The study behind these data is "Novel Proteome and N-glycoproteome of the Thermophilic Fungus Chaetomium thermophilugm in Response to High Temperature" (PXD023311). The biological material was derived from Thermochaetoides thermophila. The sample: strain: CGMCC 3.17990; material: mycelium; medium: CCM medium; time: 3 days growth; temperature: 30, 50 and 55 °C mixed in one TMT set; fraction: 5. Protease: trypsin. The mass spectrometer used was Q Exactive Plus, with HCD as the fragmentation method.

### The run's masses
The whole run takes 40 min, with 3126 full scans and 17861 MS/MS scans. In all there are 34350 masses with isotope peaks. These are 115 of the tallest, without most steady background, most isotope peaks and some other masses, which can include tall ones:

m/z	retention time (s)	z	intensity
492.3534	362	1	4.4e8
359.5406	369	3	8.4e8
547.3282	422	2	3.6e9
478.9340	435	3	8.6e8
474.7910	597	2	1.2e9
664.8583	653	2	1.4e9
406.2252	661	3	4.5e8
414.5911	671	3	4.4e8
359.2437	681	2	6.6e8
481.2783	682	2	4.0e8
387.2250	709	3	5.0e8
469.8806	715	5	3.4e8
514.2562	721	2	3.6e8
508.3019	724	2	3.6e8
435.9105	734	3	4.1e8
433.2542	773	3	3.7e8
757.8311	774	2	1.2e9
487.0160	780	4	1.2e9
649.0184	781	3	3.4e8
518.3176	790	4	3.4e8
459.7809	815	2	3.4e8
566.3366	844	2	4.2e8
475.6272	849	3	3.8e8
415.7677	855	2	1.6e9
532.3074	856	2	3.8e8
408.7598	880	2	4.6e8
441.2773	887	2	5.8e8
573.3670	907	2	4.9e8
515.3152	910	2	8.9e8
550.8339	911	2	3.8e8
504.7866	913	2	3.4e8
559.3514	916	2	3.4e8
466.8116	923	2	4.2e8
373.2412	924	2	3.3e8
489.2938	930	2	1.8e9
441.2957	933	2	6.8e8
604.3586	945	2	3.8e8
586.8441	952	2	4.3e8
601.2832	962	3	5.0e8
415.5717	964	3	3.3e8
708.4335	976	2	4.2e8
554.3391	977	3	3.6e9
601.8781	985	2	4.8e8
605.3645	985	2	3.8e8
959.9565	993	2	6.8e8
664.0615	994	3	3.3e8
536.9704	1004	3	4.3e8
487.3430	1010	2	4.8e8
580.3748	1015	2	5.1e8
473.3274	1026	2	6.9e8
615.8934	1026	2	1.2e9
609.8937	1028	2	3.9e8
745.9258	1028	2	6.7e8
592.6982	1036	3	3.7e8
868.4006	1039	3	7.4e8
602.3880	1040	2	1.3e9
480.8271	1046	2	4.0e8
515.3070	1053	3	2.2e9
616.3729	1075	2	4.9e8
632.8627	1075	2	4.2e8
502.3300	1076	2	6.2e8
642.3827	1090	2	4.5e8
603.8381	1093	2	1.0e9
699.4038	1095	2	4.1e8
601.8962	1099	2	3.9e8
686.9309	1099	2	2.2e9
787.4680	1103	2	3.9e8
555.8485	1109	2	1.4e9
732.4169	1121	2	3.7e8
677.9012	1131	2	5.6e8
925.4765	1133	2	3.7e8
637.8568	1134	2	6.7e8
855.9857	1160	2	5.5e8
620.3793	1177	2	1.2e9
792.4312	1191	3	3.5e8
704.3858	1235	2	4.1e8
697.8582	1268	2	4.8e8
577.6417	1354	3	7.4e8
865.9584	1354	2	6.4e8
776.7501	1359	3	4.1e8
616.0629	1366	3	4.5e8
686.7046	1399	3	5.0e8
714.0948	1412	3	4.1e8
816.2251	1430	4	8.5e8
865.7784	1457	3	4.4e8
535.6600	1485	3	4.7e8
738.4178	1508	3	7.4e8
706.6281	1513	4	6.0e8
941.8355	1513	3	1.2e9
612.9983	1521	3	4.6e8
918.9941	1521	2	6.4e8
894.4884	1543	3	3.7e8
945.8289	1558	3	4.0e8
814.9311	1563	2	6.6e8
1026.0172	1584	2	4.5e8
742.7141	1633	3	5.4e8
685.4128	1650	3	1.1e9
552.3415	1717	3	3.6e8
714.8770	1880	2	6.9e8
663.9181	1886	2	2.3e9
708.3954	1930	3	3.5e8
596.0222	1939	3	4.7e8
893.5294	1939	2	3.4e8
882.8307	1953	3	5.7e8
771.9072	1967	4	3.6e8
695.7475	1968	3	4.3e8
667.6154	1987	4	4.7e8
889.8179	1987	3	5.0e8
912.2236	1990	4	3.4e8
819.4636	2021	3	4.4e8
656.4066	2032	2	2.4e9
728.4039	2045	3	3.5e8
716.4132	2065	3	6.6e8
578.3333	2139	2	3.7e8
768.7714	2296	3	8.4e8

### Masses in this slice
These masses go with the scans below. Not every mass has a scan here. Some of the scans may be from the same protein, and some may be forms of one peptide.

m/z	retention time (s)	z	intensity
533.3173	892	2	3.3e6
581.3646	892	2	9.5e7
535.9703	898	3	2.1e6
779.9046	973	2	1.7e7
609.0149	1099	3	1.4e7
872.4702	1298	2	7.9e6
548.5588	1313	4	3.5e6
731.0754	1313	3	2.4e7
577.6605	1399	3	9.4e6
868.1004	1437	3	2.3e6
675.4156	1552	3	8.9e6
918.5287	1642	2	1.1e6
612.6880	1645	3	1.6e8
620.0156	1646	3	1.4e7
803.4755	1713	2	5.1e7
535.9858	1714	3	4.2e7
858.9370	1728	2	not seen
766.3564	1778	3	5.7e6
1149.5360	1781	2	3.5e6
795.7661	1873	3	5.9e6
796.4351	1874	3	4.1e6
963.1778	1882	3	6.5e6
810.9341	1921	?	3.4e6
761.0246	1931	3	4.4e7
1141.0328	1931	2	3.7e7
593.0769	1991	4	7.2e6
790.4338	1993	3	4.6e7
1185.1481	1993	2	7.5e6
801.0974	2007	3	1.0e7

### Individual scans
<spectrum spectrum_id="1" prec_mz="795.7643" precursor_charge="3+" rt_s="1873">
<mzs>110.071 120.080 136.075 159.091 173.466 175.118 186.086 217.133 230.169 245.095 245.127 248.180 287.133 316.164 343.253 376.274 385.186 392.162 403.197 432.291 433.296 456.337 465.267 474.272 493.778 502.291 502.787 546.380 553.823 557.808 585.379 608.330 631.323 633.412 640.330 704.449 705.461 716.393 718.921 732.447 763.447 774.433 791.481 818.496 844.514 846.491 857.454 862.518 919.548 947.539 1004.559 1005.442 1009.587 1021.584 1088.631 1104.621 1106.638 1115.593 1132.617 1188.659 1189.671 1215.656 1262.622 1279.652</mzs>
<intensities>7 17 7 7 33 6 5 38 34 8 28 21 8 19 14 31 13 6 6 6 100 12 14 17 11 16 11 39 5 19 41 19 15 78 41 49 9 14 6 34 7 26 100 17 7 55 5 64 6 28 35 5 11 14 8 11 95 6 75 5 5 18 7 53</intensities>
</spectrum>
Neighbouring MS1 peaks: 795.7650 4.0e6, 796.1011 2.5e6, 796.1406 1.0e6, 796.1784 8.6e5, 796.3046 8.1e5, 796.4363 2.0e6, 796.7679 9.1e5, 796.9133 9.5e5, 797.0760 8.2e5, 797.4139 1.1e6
Annotation:
791.481  y6
433.296  y2
1106.638  y9
633.412  y4
1132.617  b8
862.518  y7
846.491  b5
1279.652  b9
704.449  y5
585.379  b3
546.380  y3
217.133  PF-CO internal
1004.559  b7
732.447  b4
230.169  cleaved tag
376.274  y1
245.127  PF internal
947.539  b6
774.433  precursor-CH4SO+++
316.164  PFA internal
1215.656  b9-CH4SO
120.080  imm(F)
818.496  a5
343.253  b1
456.337  b2
1104.621  a8
1009.587  y8
1088.631  y9-H2O
287.133  TGQ internal
245.095  M(+15.99)P internal
1262.622  b9-NH3
844.514  y7-H2O
403.197  PFAS internal
1115.593  b8-NH3
392.162  M(+15.99)PF internal
919.548  a6
1189.671  y10-CH4SO
186.086  GQ internal
553.823  y9++
Possible peptides:
1. (+229.16)-LLEFNTGQM(+15.99)PFASASIGK(+229.16) (confidence 99%)
Protein: glycine--tRNA ligase (CTHT_0023340, G0S4S3, Chaetomium thermophilum)

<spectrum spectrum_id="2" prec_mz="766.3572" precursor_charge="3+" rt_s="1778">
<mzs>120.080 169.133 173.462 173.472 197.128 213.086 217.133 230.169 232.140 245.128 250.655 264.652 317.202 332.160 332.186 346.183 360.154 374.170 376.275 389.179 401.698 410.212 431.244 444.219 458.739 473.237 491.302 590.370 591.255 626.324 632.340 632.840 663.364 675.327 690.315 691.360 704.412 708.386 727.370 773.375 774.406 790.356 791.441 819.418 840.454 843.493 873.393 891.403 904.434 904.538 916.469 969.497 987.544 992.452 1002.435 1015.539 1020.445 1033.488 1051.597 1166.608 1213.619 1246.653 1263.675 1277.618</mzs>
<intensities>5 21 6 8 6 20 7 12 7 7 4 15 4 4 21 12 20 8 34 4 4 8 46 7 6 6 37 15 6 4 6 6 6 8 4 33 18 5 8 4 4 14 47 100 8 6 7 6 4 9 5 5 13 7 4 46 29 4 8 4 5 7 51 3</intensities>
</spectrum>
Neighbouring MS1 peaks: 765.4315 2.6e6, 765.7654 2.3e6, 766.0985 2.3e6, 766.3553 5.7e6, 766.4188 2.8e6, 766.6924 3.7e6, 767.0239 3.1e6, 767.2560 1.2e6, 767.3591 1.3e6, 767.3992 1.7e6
Annotation:
1020.445  b7
790.356  b5
230.169  cleaved tag
727.370  y7-CH4SO
840.454  y8-CH4SO
675.327  b4
992.452  a7
232.140  y2
444.219  y4
873.393  b6-H2O
591.255  y5
891.403  b6
1213.619  y11-CH4SO
969.497  y9-CH4SO
120.080  imm(F)
626.324  y6-CH4SO
317.202  b1
1033.488  y9
1002.435  b7-H2O
1277.618  y11
Possible peptides:
1. (+229.16)-SDGWDTEPFELTVM(+15.99)PDGR (confidence 90%)
Protein: Glutamate carboxypeptidase-like protein (CTHT_0040340, G0S9Y6, Chaetomium thermophilum)

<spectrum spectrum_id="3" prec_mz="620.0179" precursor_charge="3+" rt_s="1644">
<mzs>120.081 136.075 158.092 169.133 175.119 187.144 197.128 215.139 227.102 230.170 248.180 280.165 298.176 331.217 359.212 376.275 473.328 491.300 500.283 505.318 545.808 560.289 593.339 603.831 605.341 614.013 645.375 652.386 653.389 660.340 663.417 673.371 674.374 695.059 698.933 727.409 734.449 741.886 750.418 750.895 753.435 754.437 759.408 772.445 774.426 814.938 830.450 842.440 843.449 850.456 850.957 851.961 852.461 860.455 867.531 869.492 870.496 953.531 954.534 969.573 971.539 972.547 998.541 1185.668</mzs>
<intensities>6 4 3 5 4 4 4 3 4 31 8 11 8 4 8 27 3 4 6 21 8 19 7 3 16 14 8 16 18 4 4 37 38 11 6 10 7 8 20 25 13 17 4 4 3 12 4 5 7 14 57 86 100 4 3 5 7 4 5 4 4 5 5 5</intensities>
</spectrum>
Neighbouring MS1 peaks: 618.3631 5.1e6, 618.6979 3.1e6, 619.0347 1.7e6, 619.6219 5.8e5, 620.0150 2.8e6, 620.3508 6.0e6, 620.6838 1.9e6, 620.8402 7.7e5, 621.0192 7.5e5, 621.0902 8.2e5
Annotation: none
Possible peptides: unassigned

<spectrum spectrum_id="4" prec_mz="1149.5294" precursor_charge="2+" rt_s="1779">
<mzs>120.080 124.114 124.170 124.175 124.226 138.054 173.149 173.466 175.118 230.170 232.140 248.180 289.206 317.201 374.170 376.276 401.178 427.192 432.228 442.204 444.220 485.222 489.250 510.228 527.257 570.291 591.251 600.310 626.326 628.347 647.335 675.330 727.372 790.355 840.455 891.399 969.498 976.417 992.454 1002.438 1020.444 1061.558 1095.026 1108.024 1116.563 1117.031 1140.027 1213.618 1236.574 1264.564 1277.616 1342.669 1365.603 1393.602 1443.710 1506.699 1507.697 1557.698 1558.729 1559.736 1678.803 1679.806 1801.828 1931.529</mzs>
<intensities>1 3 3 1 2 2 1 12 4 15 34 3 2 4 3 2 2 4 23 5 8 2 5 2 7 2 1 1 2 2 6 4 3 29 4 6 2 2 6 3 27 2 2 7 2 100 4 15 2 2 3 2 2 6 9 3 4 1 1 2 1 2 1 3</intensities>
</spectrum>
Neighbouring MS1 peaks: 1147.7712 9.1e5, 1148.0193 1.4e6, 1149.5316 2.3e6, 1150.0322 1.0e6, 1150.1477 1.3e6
Annotation:
1117.031  precursor-CH4SO++
232.140  y2
790.355  b5
1020.444  b7
432.228  b2
1213.618  y11-CH4SO
230.170  cleaved tag
1443.710  y13-CH4SO
444.220  y4
527.257  y5-CH4SO
992.454  a7
1393.602  b10
891.399  b6
647.335  a4
489.250  b3
317.201  b1
840.455  y8-CH4SO
1140.027  precursor-H2O++
175.118  y1
1507.697  y13
427.192  y4-NH3
675.330  b4
1002.438  b7-H2O
1277.616  y11
1506.699  b11
727.372  y7-CH4SO
374.170  EPF internal
626.326  y6-CH4SO
1264.564  b9
289.206  a1
969.498  y9-CH4SO
1236.574  a9
1559.736  y14-CH4SO iso1
1116.563  y10-CH4SO
1365.603  a10
1801.828  y16-CH4SO
1558.729  y14-CH4SO
591.251  y5
120.080  imm(F)
Possible peptides:
1. (+229.16)-SDGWDTEPFELTVM(+15.99)PDGR at M+1 (confidence 99%)
Protein: Glutamate carboxypeptidase-like protein (CTHT_0040340, G0S9Y6, Chaetomium thermophilum)

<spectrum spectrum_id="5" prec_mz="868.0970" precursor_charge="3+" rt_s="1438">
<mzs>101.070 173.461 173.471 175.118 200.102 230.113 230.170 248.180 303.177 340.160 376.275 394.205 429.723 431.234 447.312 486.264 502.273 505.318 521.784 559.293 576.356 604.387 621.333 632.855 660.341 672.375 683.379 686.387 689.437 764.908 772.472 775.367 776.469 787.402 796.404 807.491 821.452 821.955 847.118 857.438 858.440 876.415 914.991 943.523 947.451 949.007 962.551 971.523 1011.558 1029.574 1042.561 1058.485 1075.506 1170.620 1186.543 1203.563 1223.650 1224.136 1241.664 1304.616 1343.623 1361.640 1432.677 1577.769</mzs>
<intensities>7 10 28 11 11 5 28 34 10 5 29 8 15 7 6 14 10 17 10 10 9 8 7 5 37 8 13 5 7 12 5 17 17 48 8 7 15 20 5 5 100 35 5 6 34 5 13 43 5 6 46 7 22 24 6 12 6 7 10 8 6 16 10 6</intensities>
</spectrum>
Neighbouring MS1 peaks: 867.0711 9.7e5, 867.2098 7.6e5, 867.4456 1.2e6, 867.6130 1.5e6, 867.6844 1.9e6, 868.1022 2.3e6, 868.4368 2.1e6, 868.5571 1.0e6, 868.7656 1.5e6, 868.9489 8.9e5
Annotation:
858.440  b6
787.402  b5
1042.561  b8
971.523  b7
660.341  y6
876.415  y8
947.451  y9
230.170  cleaved tag
1170.620  b9
1075.506  y10
775.367  y7
1361.640  y13
1203.563  y11
175.118  y1
200.102  AQ internal
502.273  y4
559.293  b3
1241.664  b10
1432.677  y14
303.177  y2
672.375  b4
1304.616  y12
1058.485  y10-NH3
431.234  y3
101.070  imm(Q)
1186.543  y11-NH3
943.523  a7
1343.623  y13-H2O
1223.650  b10-H2O
230.113  TQ internal
Possible peptides:
1. (+229.16)-EAELDALAQAGTQQATDGTAQQR (confidence 99%)
Protein: RNA polymerase II transcription factor B subunit 3 (CTHT_0060790, G0SF48, Chaetomium thermophilum)

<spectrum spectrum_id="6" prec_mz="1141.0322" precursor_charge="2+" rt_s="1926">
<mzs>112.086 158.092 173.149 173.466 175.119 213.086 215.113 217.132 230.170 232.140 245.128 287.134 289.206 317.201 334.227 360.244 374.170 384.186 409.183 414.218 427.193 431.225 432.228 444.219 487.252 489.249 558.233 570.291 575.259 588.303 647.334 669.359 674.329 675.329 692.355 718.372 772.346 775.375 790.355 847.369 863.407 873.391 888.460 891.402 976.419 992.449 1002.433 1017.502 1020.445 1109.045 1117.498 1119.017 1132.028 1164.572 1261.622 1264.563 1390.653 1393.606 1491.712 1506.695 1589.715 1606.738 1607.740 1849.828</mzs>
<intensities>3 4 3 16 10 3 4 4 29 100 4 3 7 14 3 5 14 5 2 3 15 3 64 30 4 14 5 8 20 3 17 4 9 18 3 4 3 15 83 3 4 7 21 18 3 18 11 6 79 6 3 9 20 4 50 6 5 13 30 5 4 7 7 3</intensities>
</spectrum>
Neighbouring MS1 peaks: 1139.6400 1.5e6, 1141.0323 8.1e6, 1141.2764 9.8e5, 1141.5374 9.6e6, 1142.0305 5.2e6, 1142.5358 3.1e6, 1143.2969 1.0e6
Against scan 2, this peptide measures about 16.00 Da lighter. Recurring here: scan 2's b1, b4, b5, b6, b7, y2 and y4. Moved by the same mass: that scan's y5 to 575.259, y9 to 1017.502, y11 to 1261.622.
Annotation:
232.140  y2
790.355  b5
1020.445  b7
432.228  b2
1261.622  y11
444.219  y4
1491.712  y13
230.170  cleaved tag
888.460  y8
1132.028  precursor-H2O++
575.259  y5
675.329  b4
891.402  b6
992.449  a7
647.334  a4
775.375  y7
427.193  y4-NH3
489.249  b3
317.201  b1
374.170  EPF internal
1393.606  b10
1002.433  b7-H2O
175.119  y1
674.329  y6
1607.740  b12
289.206  a1
1606.738  y14
873.391  b6-H2O
1017.502  y9
1264.563  b9
558.233  y5-NH3
1390.653  y12
1506.695  b11
217.132  PF-CO internal
245.128  PF internal
1164.572  y10
215.113  y2-NH3
158.092  y1-NH3
1589.715  b12-H2O
487.252  PFEL internal
863.407  a6
213.086  PD internal
112.086  imm(R-NH3)
414.218  b2-H2O
1849.828  y16
1117.498  b8
772.346  b5-H2O
588.303  PFELT internal
Possible peptides:
1. (+229.16)-SDGWDTEPFELTVMPDGR (confidence 99%)
Protein: Glutamate carboxypeptidase-like protein (CTHT_0040340, G0S9Y6, Chaetomium thermophilum)

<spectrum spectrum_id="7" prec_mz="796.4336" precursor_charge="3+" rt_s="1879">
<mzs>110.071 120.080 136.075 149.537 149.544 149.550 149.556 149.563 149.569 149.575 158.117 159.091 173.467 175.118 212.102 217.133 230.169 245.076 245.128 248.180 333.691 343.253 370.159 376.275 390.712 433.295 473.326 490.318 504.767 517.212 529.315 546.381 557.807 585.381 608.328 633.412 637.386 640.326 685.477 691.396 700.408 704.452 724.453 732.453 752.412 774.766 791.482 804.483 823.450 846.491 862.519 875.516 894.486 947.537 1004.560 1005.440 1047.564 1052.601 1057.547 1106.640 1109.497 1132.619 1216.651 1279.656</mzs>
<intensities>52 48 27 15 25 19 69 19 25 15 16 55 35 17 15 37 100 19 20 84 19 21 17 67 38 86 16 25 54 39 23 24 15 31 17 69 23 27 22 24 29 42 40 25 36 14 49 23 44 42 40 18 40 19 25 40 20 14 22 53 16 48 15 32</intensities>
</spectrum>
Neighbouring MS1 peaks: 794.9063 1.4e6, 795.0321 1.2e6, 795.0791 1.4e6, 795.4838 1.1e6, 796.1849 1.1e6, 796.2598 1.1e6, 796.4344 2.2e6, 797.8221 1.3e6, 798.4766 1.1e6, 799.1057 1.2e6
Annotation:
230.169  cleaved tag
433.295  y2
633.412  y4
376.275  y1
1106.640  y9
791.482  y6
120.080  imm(F)
1132.619  b8
704.452  y5
846.491  b5
862.519  y7
1279.656  b9
585.381  b3
732.453  b4
1004.560  b7
546.381  y3
343.253  b1
947.537  b6
Possible peptides:
1. (+229.16)-LLEFNTGQM(+15.99)PFASASIGK(+229.16) at M+2 (confidence 99%)
Protein: glycine--tRNA ligase (CTHT_0023340, G0S4S3, Chaetomium thermophilum)

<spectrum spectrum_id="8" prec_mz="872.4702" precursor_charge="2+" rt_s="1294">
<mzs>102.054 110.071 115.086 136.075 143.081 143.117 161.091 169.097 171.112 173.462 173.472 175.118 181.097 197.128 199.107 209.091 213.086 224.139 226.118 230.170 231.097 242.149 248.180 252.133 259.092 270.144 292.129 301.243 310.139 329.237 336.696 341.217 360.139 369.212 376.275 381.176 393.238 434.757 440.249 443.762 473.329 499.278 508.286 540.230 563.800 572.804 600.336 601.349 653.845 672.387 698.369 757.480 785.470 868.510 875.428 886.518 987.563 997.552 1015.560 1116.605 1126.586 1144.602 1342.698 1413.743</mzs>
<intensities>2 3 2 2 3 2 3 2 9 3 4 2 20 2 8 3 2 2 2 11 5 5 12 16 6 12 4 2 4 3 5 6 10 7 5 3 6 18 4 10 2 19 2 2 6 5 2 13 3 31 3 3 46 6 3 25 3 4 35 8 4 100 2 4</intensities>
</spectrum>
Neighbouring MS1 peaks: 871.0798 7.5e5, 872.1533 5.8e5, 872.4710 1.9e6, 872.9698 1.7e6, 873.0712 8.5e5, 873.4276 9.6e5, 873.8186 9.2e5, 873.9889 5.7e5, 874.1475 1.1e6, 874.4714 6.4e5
Annotation:
1144.602  b9
785.470  b6
1015.560  b8
672.387  b5
886.518  b7
181.097  PT-H2O internal
252.133  PTA-H2O internal
601.349  b4
270.144  PTA internal
230.170  cleaved tag
360.139  TEE internal
171.112  AV internal
199.107  PT internal
1116.605  a9
369.212  PTAV internal
868.510  b7-H2O
259.092  EE internal
231.097  TE internal
242.149  AVA internal
997.552  b8-H2O
1126.586  b9-H2O
440.249  PTAVA internal
1413.743  b12
757.480  a6
143.081  y2-H2O
987.563  a8
329.237  b1
161.091  y2
213.086  TE-H2O internal
102.054  imm(E)
600.336  y7
1342.698  b11
143.117  AV-CO internal
301.243  a1
Possible peptides:
1. (+229.16)-VSGQALTEEPTAVAAA (confidence 99%)
Protein: CRAL-TRIO domain-containing protein (CTHT_0037480, G0S7Y8, Chaetomium thermophilum)

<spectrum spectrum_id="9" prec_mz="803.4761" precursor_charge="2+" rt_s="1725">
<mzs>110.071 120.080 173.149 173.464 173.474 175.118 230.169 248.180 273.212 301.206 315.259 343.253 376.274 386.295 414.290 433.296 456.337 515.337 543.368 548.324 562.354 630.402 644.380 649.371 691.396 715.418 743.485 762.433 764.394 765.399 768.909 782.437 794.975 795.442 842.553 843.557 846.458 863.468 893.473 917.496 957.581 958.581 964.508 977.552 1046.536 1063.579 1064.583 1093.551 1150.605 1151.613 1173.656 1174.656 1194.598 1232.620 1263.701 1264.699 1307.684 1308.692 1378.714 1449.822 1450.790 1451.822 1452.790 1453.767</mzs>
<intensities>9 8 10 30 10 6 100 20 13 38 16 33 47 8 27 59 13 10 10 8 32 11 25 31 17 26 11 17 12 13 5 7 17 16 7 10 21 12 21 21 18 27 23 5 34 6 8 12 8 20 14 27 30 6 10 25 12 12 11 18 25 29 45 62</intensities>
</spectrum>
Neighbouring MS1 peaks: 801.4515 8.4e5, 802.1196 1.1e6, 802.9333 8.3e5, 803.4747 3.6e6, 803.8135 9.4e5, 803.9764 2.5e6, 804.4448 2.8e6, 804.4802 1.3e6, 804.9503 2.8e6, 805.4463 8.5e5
Annotation:
230.169  cleaved tag
433.296  y2
376.274  y1
343.253  b1
649.371  y4
957.581  b7
315.259  a1
1173.656  b9
456.337  b2
863.468  y6
764.394  y5
630.402  b4
743.485  b5
543.368  b3
1263.701  y10
1150.605  y9
548.324  y3
1064.583  y8 iso1
842.553  b6
1063.579  y8
Possible peptides:
1. (+229.16)-ILSSLVDTN(+0.98)GK(+229.16) (confidence 99%)
Protein: Glutamate carboxypeptidase-like protein (CTHT_0040340, G0S9Y6, Chaetomium thermophilum)

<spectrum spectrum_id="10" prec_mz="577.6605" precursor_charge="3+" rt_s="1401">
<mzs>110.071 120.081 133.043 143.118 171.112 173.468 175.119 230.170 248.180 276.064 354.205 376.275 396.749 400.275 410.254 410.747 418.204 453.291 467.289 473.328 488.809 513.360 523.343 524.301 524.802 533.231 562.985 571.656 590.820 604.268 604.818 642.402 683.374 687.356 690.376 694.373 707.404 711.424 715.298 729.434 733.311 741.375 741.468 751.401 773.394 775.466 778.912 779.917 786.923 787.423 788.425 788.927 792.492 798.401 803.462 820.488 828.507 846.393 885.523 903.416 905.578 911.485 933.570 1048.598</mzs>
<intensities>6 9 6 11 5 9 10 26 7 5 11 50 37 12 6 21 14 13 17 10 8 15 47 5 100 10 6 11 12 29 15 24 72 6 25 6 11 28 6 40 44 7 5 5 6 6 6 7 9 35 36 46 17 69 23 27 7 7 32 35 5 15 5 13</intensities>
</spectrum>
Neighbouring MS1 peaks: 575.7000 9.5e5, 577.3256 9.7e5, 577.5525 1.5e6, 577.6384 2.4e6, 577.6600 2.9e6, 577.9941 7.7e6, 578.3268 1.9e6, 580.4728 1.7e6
Annotation:
524.802  b7++
683.374  y3
798.401  y4
376.275  y1
523.343  y2
820.488  b5
230.170  cleaved tag
690.376  b4-NH3
803.462  b5-NH3
410.747  b5++
467.289  b6++
792.492  a5
604.818  b8++
911.485  y5
1048.598  b7
571.656  precursor-H2O+++
354.205  b4++
143.118  GI-CO internal
707.404  b4
120.081  imm(F)
133.043  imm(C(cam))
905.578  a6
933.570  b6
171.112  GI internal
276.064  DC(+57.02) internal
Possible peptides:
1. (+229.16)-RYTGIIDC(+57.02)FK(+229.16) (confidence 99%)
Protein: ADP/ATP translocase (CTHT_0015330, G0S1Y8, Chaetomium thermophilum)
Probably co-isolated: (+229.16)-AVLESVGIEADNER/3 at m/z 577.64, with y1 175.119, b2 400.275, y3 418.204, b3 513.360, y4 533.231, y5 604.268, b4 642.402, b5 729.434, y6 733.311, b6 828.507, y7 846.393, b7 885.523, y8 903.416

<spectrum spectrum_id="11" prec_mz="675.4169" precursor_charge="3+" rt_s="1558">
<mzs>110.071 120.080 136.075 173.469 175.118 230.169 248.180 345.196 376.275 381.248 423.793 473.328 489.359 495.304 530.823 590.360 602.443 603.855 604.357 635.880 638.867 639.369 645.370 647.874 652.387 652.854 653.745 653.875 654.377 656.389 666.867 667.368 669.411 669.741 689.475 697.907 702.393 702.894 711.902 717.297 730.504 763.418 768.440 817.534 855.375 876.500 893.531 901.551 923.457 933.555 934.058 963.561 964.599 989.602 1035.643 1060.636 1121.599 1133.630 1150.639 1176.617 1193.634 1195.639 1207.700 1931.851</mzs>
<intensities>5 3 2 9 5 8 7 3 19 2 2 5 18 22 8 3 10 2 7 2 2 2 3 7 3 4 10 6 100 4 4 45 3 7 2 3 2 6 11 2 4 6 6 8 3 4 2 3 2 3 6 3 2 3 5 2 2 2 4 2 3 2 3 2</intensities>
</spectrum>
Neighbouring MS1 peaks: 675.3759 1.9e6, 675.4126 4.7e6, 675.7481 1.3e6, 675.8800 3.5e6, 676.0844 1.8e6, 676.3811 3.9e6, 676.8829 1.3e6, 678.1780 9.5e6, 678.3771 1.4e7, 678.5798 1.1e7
Annotation:
495.304  b5++
376.275  y1
489.359  y2
711.902  b9++
602.443  y3
530.823  b6++
817.534  y5
230.169  cleaved tag
604.357  b7++
669.741  precursor-NH3+++
647.874  b8++
768.440  b10++
702.894  b9-H2O++
1035.643  y7
730.504  y4
120.080  imm(F)
1207.700  b7
669.411  precursor-H2O+++
989.602  b5
1060.636  b6
639.369  b8-H2O++ iso1
964.599  y6
381.248  b3++
638.867  b8-H2O++
1133.630  y8-NH3
Possible peptides:
1. (+229.16)-K(+229.16)SSIDAFSQIIK(+229.16) (confidence 99%)
Protein: ADP/ATP translocase (CTHT_0015330, G0S1Y8, Chaetomium thermophilum)

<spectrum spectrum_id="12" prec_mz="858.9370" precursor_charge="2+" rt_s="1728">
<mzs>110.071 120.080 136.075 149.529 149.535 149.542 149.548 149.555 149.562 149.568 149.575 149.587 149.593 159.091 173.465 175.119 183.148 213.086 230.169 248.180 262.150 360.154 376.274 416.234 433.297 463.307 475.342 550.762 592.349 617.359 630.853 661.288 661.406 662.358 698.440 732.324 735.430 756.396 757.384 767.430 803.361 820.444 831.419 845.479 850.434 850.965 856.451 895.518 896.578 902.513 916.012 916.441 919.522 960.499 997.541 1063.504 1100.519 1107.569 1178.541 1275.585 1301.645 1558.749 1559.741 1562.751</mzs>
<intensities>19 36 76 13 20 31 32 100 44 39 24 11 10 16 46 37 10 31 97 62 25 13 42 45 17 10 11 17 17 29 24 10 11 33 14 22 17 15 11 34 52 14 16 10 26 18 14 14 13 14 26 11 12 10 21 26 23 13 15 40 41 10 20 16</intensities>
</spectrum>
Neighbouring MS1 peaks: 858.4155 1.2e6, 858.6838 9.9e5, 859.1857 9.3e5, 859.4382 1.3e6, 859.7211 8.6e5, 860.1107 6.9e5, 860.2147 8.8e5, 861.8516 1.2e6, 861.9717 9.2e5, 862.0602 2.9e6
Annotation:
230.169  cleaved tag
416.234  b2
1301.645  y10
175.119  y1
120.080  imm(F)
617.359  y5
850.434  precursor-NH3++
262.150  y2
1100.519  b7
110.071  imm(H)
550.762  b7++
856.451  b5
1107.569  y9
757.384  b4
960.499  y8
Possible peptides:
1. (+229.16)-ADH(+57.02)FVEDILESR (confidence 90%)
Protein: glycine--tRNA ligase (CTHT_0023340, G0S4S3, Chaetomium thermophilum)

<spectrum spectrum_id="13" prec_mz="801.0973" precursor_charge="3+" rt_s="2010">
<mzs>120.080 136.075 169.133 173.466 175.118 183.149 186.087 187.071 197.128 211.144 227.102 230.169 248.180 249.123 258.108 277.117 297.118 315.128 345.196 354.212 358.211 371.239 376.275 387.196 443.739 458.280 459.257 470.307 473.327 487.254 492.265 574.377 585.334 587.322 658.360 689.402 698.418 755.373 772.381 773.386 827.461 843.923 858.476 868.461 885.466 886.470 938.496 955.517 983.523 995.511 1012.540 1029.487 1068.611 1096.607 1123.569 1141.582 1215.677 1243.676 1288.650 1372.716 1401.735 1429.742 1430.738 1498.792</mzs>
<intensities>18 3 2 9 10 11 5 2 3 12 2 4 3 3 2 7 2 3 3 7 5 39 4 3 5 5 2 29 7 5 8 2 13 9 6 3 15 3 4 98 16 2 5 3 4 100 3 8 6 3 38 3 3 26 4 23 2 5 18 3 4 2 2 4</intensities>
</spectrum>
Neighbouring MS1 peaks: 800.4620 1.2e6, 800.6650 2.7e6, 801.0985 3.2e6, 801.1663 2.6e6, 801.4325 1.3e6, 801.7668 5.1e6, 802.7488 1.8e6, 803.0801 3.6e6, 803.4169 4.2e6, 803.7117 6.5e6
Annotation:
371.239  y3
1012.540  y9
470.307  y4
1141.582  y10
1288.650  y11
120.080  imm(F)
827.461  y7
698.418  y6
585.334  y5
211.144  LP internal
183.149  LP-CO internal
175.118  y1
587.322  b3
955.517  y8
277.117  FE internal
354.212  y3-NH3
658.360  b4
487.254  PLFE internal
358.211  PLF internal
458.280  b2
186.087  GQ internal
1498.792  y13
1123.569  y10-H2O
1401.735  y12
230.169  cleaved tag
315.128  EGQ internal
995.511  y9-NH3
249.123  FE-CO internal
197.128  VP internal
938.496  y8-NH3
345.196  b1
187.071  EG internal
297.118  EGQ-H2O internal
258.108  QE internal
169.133  VP-CO internal
Possible peptides:
1. (+229.16)-DIEAELPLFEGQELDVPVR at M+3 (confidence 99%)
Protein: glycine--tRNA ligase (CTHT_0023340, G0S4S3, Chaetomium thermophilum)

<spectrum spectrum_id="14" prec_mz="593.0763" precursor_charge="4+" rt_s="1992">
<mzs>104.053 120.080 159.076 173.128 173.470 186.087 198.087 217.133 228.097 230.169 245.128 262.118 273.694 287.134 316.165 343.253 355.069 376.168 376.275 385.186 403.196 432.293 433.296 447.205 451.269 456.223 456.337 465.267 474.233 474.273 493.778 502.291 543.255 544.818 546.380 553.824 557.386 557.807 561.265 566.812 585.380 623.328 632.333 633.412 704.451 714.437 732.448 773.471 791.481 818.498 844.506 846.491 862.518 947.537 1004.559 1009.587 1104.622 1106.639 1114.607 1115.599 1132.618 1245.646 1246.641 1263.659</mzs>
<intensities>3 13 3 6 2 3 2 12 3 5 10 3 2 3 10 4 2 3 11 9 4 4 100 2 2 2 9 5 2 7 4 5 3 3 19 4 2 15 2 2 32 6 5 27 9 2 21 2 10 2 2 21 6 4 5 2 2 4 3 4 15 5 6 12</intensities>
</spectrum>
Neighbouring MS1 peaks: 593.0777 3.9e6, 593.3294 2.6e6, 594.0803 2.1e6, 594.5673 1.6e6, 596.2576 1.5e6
Against scan 1, this peptide measures about 15.99 Da lighter. The peaks in common include scan 1's y3, y4, y5, y6, y7, y8, y9 and y9++. Moved by the same mass: scan 1's b9 to 1263.659.
Annotation:
433.296  y2
585.380  b3
633.412  y4
846.491  b5
732.448  b4
546.380  y3
1132.618  b8
120.080  imm(F)
1263.659  b9
217.133  PF-CO internal
376.275  y1
245.128  PF internal
316.165  PFA internal
791.481  y6
704.451  y5
456.337  b2
862.518  y7
1246.641  b9-NH3
1004.559  b7
1245.646  b9-H2O
230.169  cleaved tag
1106.639  y9
1115.599  b8-NH3
343.253  b1
403.196  PFAS internal
947.537  b6
553.824  y9++
159.076  TG internal
287.134  TGQ internal
186.087  GQ internal
104.053  imm(M)
376.168  MPF internal
1114.607  b8-H2O
262.118  FN internal
544.818  y9-H2O++
1009.587  y8
714.437  b4-H2O
273.694  y3++
447.205  MPFA internal
474.233  PFASA internal
557.386  a3
773.471  y6-H2O
561.265  PFASAS internal
1104.622  a8
818.498  a5
844.506  y7-H2O
Possible peptides:
1. (+229.16)-LLEFNTGQMPFASASIGK(+229.16) (confidence 99%)
Protein: glycine--tRNA ligase (CTHT_0023340, G0S4S3, Chaetomium thermophilum)

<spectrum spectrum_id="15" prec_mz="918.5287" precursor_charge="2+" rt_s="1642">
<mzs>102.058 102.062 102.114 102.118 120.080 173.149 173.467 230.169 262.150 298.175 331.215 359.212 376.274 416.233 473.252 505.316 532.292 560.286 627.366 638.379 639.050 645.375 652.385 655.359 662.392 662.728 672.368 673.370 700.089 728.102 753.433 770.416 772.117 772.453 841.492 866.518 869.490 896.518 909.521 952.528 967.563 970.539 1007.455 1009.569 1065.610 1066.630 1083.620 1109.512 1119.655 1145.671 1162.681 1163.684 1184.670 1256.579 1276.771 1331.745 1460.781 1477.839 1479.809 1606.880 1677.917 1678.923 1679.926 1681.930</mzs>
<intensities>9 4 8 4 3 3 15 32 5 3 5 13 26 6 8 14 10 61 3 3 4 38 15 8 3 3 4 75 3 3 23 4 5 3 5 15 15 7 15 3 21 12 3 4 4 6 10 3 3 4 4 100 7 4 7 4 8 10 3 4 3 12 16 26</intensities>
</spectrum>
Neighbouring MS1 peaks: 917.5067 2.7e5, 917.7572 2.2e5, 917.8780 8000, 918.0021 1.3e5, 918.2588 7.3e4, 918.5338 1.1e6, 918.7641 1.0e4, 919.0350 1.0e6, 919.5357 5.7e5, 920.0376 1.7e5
Annotation:
1163.684  y8
673.370  b5
560.286  b4
645.375  a5
230.169  cleaved tag
376.274  y1
753.433  y4
967.563  y6
866.518  y5
909.521  precursor-H2O++
869.490  b7
652.385  y3
505.316  y2
359.212  b1
970.539  b8
1477.839  y12
1083.620  b9
532.292  a4
655.359  b5-H2O
1460.781  b12
473.252  b3
1184.670  b10
1276.771  y9
1066.630  y7
416.233  b2
841.492  a7
331.215  a1
770.416  b6
1331.745  b11
1145.671  y8-H2O
1065.610  b9-H2O
952.528  b8-H2O
298.175  SIP internal
120.080  imm(F)
Possible peptides:
1. (+229.16)-EGGSIPVTLTFEK(+229.16) (confidence 99%)
Protein: Glutamate carboxypeptidase-like protein (CTHT_0040340, G0S9Y6, Chaetomium thermophilum)

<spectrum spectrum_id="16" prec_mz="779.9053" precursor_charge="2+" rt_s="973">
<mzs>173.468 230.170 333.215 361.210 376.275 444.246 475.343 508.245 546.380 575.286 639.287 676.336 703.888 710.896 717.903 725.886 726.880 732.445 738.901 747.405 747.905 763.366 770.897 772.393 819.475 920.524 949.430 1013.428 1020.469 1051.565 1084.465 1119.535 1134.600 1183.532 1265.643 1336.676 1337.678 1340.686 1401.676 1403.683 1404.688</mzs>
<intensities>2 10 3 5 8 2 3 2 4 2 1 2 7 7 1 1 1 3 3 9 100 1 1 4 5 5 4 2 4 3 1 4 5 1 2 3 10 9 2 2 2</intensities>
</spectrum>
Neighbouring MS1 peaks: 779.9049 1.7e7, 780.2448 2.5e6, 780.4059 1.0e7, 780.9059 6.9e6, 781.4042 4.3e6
Annotation:
747.905  precursor-CH4SO++
230.170  cleaved tag
376.275  y1
1134.600  y9-CH4SO
361.210  b1
819.475  y6
920.524  y7
546.380  y3
1020.469  b8-CH4SO
949.430  b7-CH4SO
1119.535  b9-CH4SO
732.445  y5
1051.565  y8
333.215  a1
475.343  y2
444.246  b2-CH4SO
575.286  b3-CH4SO
676.336  b4-CH4SO
508.245  b2
1013.428  b7
763.366  b5-CH4SO
1084.465  b8
1183.532  b9
770.897  precursor-H2O++
639.287  b3
Possible peptides:
1. (+229.16)-MM(+15.99)MTSGEAVK(+229.16) (confidence 95%)
Protein: ADP/ATP translocase (CTHT_0015330, G0S1Y8, Chaetomium thermophilum)

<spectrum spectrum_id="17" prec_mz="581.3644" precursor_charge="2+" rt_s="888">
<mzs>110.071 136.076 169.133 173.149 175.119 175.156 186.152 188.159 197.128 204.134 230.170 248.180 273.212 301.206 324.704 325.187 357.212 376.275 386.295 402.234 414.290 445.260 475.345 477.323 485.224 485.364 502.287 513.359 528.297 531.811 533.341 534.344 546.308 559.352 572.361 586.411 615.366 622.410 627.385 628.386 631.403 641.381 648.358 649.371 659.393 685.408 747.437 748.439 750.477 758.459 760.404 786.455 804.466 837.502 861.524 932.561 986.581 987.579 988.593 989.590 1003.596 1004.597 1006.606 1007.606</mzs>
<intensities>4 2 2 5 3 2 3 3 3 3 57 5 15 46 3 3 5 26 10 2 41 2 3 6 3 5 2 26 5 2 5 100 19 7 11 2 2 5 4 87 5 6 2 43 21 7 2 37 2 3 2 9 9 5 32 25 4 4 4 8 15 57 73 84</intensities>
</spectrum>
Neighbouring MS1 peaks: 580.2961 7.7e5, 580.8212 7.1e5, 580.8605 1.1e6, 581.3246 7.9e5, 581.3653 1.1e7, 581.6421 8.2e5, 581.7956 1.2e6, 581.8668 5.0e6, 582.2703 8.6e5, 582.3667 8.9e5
Annotation:
534.344  y3
628.386  b4
230.170  cleaved tag
301.206  b1
649.371  y4
414.290  b2
748.439  y5
861.524  y6
513.359  b3
376.275  y1
273.212  a1
572.361  precursor-H2O++
386.295  a2
786.455  b6
685.408  b5
477.323  y2
485.364  a3
758.459  a6
325.187  y4++
Possible peptides:
1. (+229.16)-ALVDGTK(+229.16) (confidence 99%)
Protein: glycine--tRNA ligase (CTHT_0023340, G0S4S3, Chaetomium thermophilum)

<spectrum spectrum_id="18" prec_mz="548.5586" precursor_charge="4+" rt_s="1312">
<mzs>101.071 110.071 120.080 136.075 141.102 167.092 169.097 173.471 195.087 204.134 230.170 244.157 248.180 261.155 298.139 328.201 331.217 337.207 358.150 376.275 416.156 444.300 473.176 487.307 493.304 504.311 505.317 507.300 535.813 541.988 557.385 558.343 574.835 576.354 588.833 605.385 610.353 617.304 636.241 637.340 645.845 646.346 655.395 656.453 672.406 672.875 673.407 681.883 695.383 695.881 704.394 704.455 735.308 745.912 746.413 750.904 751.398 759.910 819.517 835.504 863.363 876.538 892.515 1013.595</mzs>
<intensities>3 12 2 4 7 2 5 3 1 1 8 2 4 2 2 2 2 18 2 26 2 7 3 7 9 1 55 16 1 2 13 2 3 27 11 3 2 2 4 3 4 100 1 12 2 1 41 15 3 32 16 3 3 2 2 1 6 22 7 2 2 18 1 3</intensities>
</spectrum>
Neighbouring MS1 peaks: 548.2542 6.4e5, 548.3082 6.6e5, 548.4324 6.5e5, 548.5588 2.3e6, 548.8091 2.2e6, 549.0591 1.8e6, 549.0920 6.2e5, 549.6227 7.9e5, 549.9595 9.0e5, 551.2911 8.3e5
Annotation:
646.346  b9++
505.317  y2
673.407  y4
695.881  b10++
576.354  y3
376.275  y1
759.910  b11++
876.538  b6
337.207  y4++
507.300  b7++
557.385  b3
656.453  b4
110.071  imm(H)
588.833  b8++
230.170  cleaved tag
819.517  b5
444.300  b2
487.307  y2-H2O
141.102  PA-CO internal
751.398  b11-NH3++
169.097  PA internal
136.075  imm(Y)
473.176  GHYD internal
1013.595  b7
101.071  imm(Q)
637.340  b9-H2O++
244.157  y2-H2O++
358.150  YGH internal
416.156  HYD internal
558.343  y3-H2O
331.217  b1
167.092  GH-CO internal
298.139  PAE internal
328.201  y4-H2O++
750.904  b11-H2O++
655.395  y4-H2O
195.087  GH internal
Possible peptides:
1. (+229.16)-TILVYGHYDVQPAEK(+229.16) (confidence 99%)
Protein: Glutamate carboxypeptidase-like protein (CTHT_0040340, G0S9Y6, Chaetomium thermophilum)

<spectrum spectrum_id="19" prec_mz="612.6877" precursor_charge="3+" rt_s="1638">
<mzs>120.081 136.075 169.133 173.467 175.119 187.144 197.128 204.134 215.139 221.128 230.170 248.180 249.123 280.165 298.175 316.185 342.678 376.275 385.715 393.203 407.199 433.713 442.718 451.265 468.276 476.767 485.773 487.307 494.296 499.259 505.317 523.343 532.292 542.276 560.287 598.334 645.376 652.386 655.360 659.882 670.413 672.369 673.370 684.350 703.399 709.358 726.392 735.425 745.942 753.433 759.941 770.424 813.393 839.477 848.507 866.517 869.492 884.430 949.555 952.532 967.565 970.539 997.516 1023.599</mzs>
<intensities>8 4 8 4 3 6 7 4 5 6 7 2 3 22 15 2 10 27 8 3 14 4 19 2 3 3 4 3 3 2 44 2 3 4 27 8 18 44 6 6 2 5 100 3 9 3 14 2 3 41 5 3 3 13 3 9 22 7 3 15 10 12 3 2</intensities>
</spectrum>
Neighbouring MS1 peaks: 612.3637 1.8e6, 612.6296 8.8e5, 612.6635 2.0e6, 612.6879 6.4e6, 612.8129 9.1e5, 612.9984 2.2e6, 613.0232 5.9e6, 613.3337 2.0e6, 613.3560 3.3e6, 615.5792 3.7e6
The same neutral mass as scan 15, at another charge and at about the same time. Shared peaks include scan 15's b7, b8, y1, y2, y3, y4, y5 and y6.
Annotation:
673.370  b5
652.386  y3
505.317  y2
753.433  y4
376.275  y1
560.287  b4
869.492  b7
280.165  SIP-H2O internal
645.376  a5
952.532  b8-H2O
298.175  SIP internal
970.539  b8
967.565  y6
866.517  y5
120.081  imm(F)
169.133  PV-CO internal
230.170  cleaved tag
197.128  PV internal
187.144  TL-CO internal
655.360  b5-H2O
221.128  TF-CO internal
215.139  TL internal
542.276  b4-H2O
487.307  y2-H2O
949.555  y6-H2O
770.424  b6
532.292  a4
249.123  TF internal
848.507  y5-H2O
735.425  y4-H2O
316.185  TLT internal
Possible peptides:
1. (+229.16)-EGGSIPVTLTFEK(+229.16) (confidence 99%)
Protein: Glutamate carboxypeptidase-like protein (CTHT_0040340, G0S9Y6, Chaetomium thermophilum)

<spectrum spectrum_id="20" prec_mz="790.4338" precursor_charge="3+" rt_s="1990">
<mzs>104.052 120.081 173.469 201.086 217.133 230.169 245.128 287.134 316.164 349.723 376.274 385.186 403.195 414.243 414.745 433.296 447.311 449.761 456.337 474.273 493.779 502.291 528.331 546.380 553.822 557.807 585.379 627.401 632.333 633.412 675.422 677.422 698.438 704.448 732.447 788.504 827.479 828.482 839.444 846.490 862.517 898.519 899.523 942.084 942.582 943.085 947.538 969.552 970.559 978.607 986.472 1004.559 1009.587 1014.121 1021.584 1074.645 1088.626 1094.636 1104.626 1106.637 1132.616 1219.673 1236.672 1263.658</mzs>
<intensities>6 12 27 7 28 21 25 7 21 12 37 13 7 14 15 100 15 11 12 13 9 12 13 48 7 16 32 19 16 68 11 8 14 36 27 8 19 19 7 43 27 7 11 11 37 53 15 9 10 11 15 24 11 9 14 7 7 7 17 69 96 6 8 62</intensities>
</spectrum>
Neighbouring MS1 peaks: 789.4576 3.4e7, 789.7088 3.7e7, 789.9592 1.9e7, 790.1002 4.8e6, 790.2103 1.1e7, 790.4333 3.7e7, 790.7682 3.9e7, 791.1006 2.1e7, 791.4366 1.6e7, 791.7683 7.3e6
Same neutral mass as scan 14, in a different charge state and at about the same time. The peaks in common include that scan's y2, y3, y4, y5, y7, y8, y9 and y9++.
Annotation:
433.296  y2
1132.616  b8
1106.637  y9
633.412  y4
1263.658  b9
546.380  y3
846.490  b5
376.274  y1
704.448  y5
585.379  b3
217.133  PF-CO internal
732.447  b4
862.517  y7
245.128  PF internal
1004.559  b7
316.164  PFA internal
230.169  cleaved tag
828.482  b5-H2O
1104.626  a8
947.538  b6
120.081  imm(F)
456.337  b2
1009.587  y8
287.134  TGQ internal
403.195  PFAS internal
553.822  y9++
1088.626  y9-H2O
1219.673  y10-H2O
104.052  imm(M)
Possible peptides:
1. (+229.16)-LLEFNTGQMPFASASIGK(+229.16) (confidence 99%)
Protein: glycine--tRNA ligase (CTHT_0023340, G0S4S3, Chaetomium thermophilum)
Probably co-isolated: (+229.16)-GLQVAEAAC(+57.02)AAPELLK(+229.16)GEVLEVAK(+229.16)/4 at m/z 789.21, with y2 447.311, b3 528.331, b4 627.401, y4 675.422, b5 698.438, y5 788.504, b6 827.479, b7 898.519, b8 969.552

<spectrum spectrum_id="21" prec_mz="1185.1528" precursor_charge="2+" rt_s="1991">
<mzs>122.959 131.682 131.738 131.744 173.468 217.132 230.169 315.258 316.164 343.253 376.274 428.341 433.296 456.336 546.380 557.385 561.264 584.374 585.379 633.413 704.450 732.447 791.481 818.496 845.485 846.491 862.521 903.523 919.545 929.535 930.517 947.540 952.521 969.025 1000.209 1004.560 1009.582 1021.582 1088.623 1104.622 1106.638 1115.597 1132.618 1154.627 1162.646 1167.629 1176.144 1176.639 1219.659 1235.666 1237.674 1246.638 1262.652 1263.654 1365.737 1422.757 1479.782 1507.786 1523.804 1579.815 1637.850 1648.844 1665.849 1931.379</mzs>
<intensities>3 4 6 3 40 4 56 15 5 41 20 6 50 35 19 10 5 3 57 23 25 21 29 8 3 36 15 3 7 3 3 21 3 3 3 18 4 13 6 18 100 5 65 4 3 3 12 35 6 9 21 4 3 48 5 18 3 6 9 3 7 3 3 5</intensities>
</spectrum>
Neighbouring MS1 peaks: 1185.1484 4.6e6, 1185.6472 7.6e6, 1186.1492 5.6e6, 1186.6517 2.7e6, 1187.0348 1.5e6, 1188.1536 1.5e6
Same neutral mass as scan 20, at another charge and at about the same time. Recurring here: that scan's y1, y2, y3, y4, y5, y7, y8 and y9.
Annotation:
1106.638  y9
1132.618  b8
585.379  b3
230.169  cleaved tag
433.296  y2
1263.654  b9
343.253  b1
846.491  b5
456.336  b2
1176.639  precursor-NH3++
791.481  y6
704.450  y5
633.413  y4
1237.674  y10
732.447  b4
947.540  b6
376.274  y1
546.380  y3
1104.622  a8
1004.560  b7
1422.757  y12
862.521  y7
315.258  a1
1176.144  precursor-H2O++
557.385  a3
1235.666  a9
1523.804  y13
818.496  a5
919.545  a6
1637.850  y14
1219.659  y10-H2O
1507.786  b11
428.341  a2
1088.623  y9-H2O
316.164  PFA internal
1115.597  b8-NH3
1365.737  y11
561.264  PFASAS internal
1246.638  b9-NH3
1009.582  y8
929.535  b6-H2O
1479.782  a11
930.517  b6-NH3
1665.849  b13
845.485  y7-NH3
Possible peptides:
1. (+229.16)-LLEFNTGQMPFASASIGK(+229.16) (confidence 99%)
Protein: glycine--tRNA ligase (CTHT_0023340, G0S4S3, Chaetomium thermophilum)

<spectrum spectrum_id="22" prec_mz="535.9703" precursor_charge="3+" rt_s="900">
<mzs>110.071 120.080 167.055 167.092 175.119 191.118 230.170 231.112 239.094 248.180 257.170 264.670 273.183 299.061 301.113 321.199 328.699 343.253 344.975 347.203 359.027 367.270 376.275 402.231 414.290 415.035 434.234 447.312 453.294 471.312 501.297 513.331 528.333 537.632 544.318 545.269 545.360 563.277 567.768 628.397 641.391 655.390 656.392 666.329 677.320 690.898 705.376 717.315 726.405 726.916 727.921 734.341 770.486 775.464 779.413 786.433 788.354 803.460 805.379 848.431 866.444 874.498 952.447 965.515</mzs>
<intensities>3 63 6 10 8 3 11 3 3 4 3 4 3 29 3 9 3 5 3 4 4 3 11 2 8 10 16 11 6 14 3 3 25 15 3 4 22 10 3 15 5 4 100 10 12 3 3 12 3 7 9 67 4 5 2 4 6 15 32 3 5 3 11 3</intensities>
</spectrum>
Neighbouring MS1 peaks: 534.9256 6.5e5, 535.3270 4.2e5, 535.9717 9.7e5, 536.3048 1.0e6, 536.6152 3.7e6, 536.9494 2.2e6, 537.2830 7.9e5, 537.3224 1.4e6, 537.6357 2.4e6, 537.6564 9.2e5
Annotation:
376.275  y1
230.170  cleaved tag
447.312  y2
666.329  b4
321.199  y3++
866.444  b6
641.391  y3
110.071  imm(H)
848.431  b6-H2O
965.515  b7
779.413  b5
Possible peptides:
1. (+229.16)-SAYDLSVH(+57.02)AK(+229.16) (confidence 40%)
Protein: glycine--tRNA ligase (CTHT_0023340, G0S4S3, Chaetomium thermophilum), if the peptide is right

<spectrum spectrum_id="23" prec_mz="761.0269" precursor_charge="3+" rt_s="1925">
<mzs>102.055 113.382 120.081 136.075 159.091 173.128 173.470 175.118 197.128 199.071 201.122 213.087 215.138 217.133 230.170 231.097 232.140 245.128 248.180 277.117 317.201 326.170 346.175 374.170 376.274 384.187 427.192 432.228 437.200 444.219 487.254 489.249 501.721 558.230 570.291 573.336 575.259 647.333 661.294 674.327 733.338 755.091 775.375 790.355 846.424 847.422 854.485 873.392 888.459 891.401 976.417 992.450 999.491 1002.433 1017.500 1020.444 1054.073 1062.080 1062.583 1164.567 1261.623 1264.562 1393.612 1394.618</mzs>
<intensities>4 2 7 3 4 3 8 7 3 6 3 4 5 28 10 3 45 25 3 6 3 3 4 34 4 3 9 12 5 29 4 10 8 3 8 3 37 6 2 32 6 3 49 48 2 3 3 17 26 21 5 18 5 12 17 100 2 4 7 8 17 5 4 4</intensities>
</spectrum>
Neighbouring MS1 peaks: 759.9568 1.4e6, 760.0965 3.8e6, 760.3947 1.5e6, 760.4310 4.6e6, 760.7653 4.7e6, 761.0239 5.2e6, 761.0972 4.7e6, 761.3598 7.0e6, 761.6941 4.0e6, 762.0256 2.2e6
Same neutral mass as scan 6, in a different charge state and at about the same time. The peaks in common include that scan's y4, y5, y6, y7, y8, y9, y10 and y11.
Annotation:
1020.444  b7
775.375  y7
790.355  b5
232.140  y2
575.259  y5
374.170  EPF internal
674.327  y6
444.219  y4
217.133  PF-CO internal
888.459  y8
245.128  PF internal
891.401  b6
992.450  a7
873.392  b6-H2O
1261.623  y11
1017.500  y9
1002.433  b7-H2O
432.228  b2
230.170  cleaved tag
489.249  b3
427.192  y4-NH3
1164.567  y10
120.081  imm(F)
175.118  y1
277.117  FE internal
1264.562  b9
999.491  y9-H2O
215.138  LT internal
159.091  imm(W)
487.254  PFEL internal
1394.618  b10 iso1
1393.612  b10
213.087  PD internal
102.055  imm(E)
173.128  TV-CO internal
197.128  LT-H2O internal
231.097  TE internal
317.201  b1
201.122  TV internal
558.230  y5-NH3
Possible peptides:
1. (+229.16)-SDGWDTEPFELTVMPDGR (confidence 99%)
Protein: Glutamate carboxypeptidase-like protein (CTHT_0040340, G0S9Y6, Chaetomium thermophilum)

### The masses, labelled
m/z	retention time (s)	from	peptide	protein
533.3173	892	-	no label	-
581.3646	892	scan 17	(+229.16)-ALVDGTK(+229.16)	glycine--tRNA ligase (G0S4S3)
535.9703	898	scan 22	(+229.16)-SAYDLSVH(+57.02)AK(+229.16) (only a guess)	glycine--tRNA ligase (G0S4S3), if the peptide is right
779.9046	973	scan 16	(+229.16)-MM(+15.99)MTSGEAVK(+229.16)	ADP/ATP translocase (G0S1Y8)
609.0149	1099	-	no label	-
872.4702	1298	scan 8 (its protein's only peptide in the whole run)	(+229.16)-VSGQALTEEPTAVAAA	CRAL-TRIO domain-containing protein (G0S7Y8) (rests on one peptide)
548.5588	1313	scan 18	(+229.16)-TILVYGHYDVQPAEK(+229.16)	Glutamate carboxypeptidase-like protein (G0S9Y6)
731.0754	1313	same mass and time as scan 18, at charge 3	(+229.16)-TILVYGHYDVQPAEK(+229.16)	Glutamate carboxypeptidase-like protein (G0S9Y6)
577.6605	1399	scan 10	(+229.16)-RYTGIIDC(+57.02)FK(+229.16)	ADP/ATP translocase (G0S1Y8)
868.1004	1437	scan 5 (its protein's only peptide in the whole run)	(+229.16)-EAELDALAQAGTQQATDGTAQQR	RNA polymerase II transcription factor B subunit 3 (G0SF48) (rests on one peptide)
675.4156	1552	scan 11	(+229.16)-K(+229.16)SSIDAFSQIIK(+229.16)	ADP/ATP translocase (G0S1Y8)
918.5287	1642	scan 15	(+229.16)-EGGSIPVTLTFEK(+229.16)	Glutamate carboxypeptidase-like protein (G0S9Y6)
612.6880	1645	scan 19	(+229.16)-EGGSIPVTLTFEK(+229.16)	Glutamate carboxypeptidase-like protein (G0S9Y6)
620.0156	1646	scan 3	no label	-
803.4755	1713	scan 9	(+229.16)-ILSSLVDTN(+0.98)GK(+229.16)	Glutamate carboxypeptidase-like protein (G0S9Y6)
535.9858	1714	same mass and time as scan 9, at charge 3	(+229.16)-ILSSLVDTN(+0.98)GK(+229.16)	Glutamate carboxypeptidase-like protein (G0S9Y6)
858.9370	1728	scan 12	(+229.16)-ADH(+57.02)FVEDILESR	glycine--tRNA ligase (G0S4S3)
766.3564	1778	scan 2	(+229.16)-SDGWDTEPFELTVM(+15.99)PDGR	Glutamate carboxypeptidase-like protein (G0S9Y6)
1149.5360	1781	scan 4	(+229.16)-SDGWDTEPFELTVM(+15.99)PDGR at M+1	Glutamate carboxypeptidase-like protein (G0S9Y6)
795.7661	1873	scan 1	(+229.16)-LLEFNTGQM(+15.99)PFASASIGK(+229.16)	glycine--tRNA ligase (G0S4S3)
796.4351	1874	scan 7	(+229.16)-LLEFNTGQM(+15.99)PFASASIGK(+229.16) at M+2	glycine--tRNA ligase (G0S4S3)
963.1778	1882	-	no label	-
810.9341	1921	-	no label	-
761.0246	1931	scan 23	(+229.16)-SDGWDTEPFELTVMPDGR	Glutamate carboxypeptidase-like protein (G0S9Y6)
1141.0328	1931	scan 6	(+229.16)-SDGWDTEPFELTVMPDGR	Glutamate carboxypeptidase-like protein (G0S9Y6)
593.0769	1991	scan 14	(+229.16)-LLEFNTGQMPFASASIGK(+229.16)	glycine--tRNA ligase (G0S4S3)
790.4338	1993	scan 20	(+229.16)-LLEFNTGQMPFASASIGK(+229.16)	glycine--tRNA ligase (G0S4S3)
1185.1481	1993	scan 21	(+229.16)-LLEFNTGQMPFASASIGK(+229.16)	glycine--tRNA ligase (G0S4S3)
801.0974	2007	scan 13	(+229.16)-DIEAELPLFEGQELDVPVR at M+3	glycine--tRNA ligase (G0S4S3)

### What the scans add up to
- Scans 1, 7, 12, 13, 14, 17, 20 and 21: 4 peptides of glycine--tRNA ligase (CTHT_0023340, G0S4S3, Chaetomium thermophilum). These scans cover residues 108-119, 233-250, 636-642 and 646-664 of its 664 residues. Scan 22 may belong here too.
- Scans 2, 4, 6, 9, 15, 18, 19 and 23: 4 peptides of Glutamate carboxypeptidase-like protein (CTHT_0040340, G0S9Y6, Chaetomium thermophilum). These scans cover residues 176-208, 330-340 and 498-510 of its 560 residues.
- Scans 10, 11 and 16: 3 peptides of ADP/ATP translocase (CTHT_0015330, G0S1Y8, Chaetomium thermophilum). These scans cover residues 58-67, 248-257 and 259-270 of its 315 residues.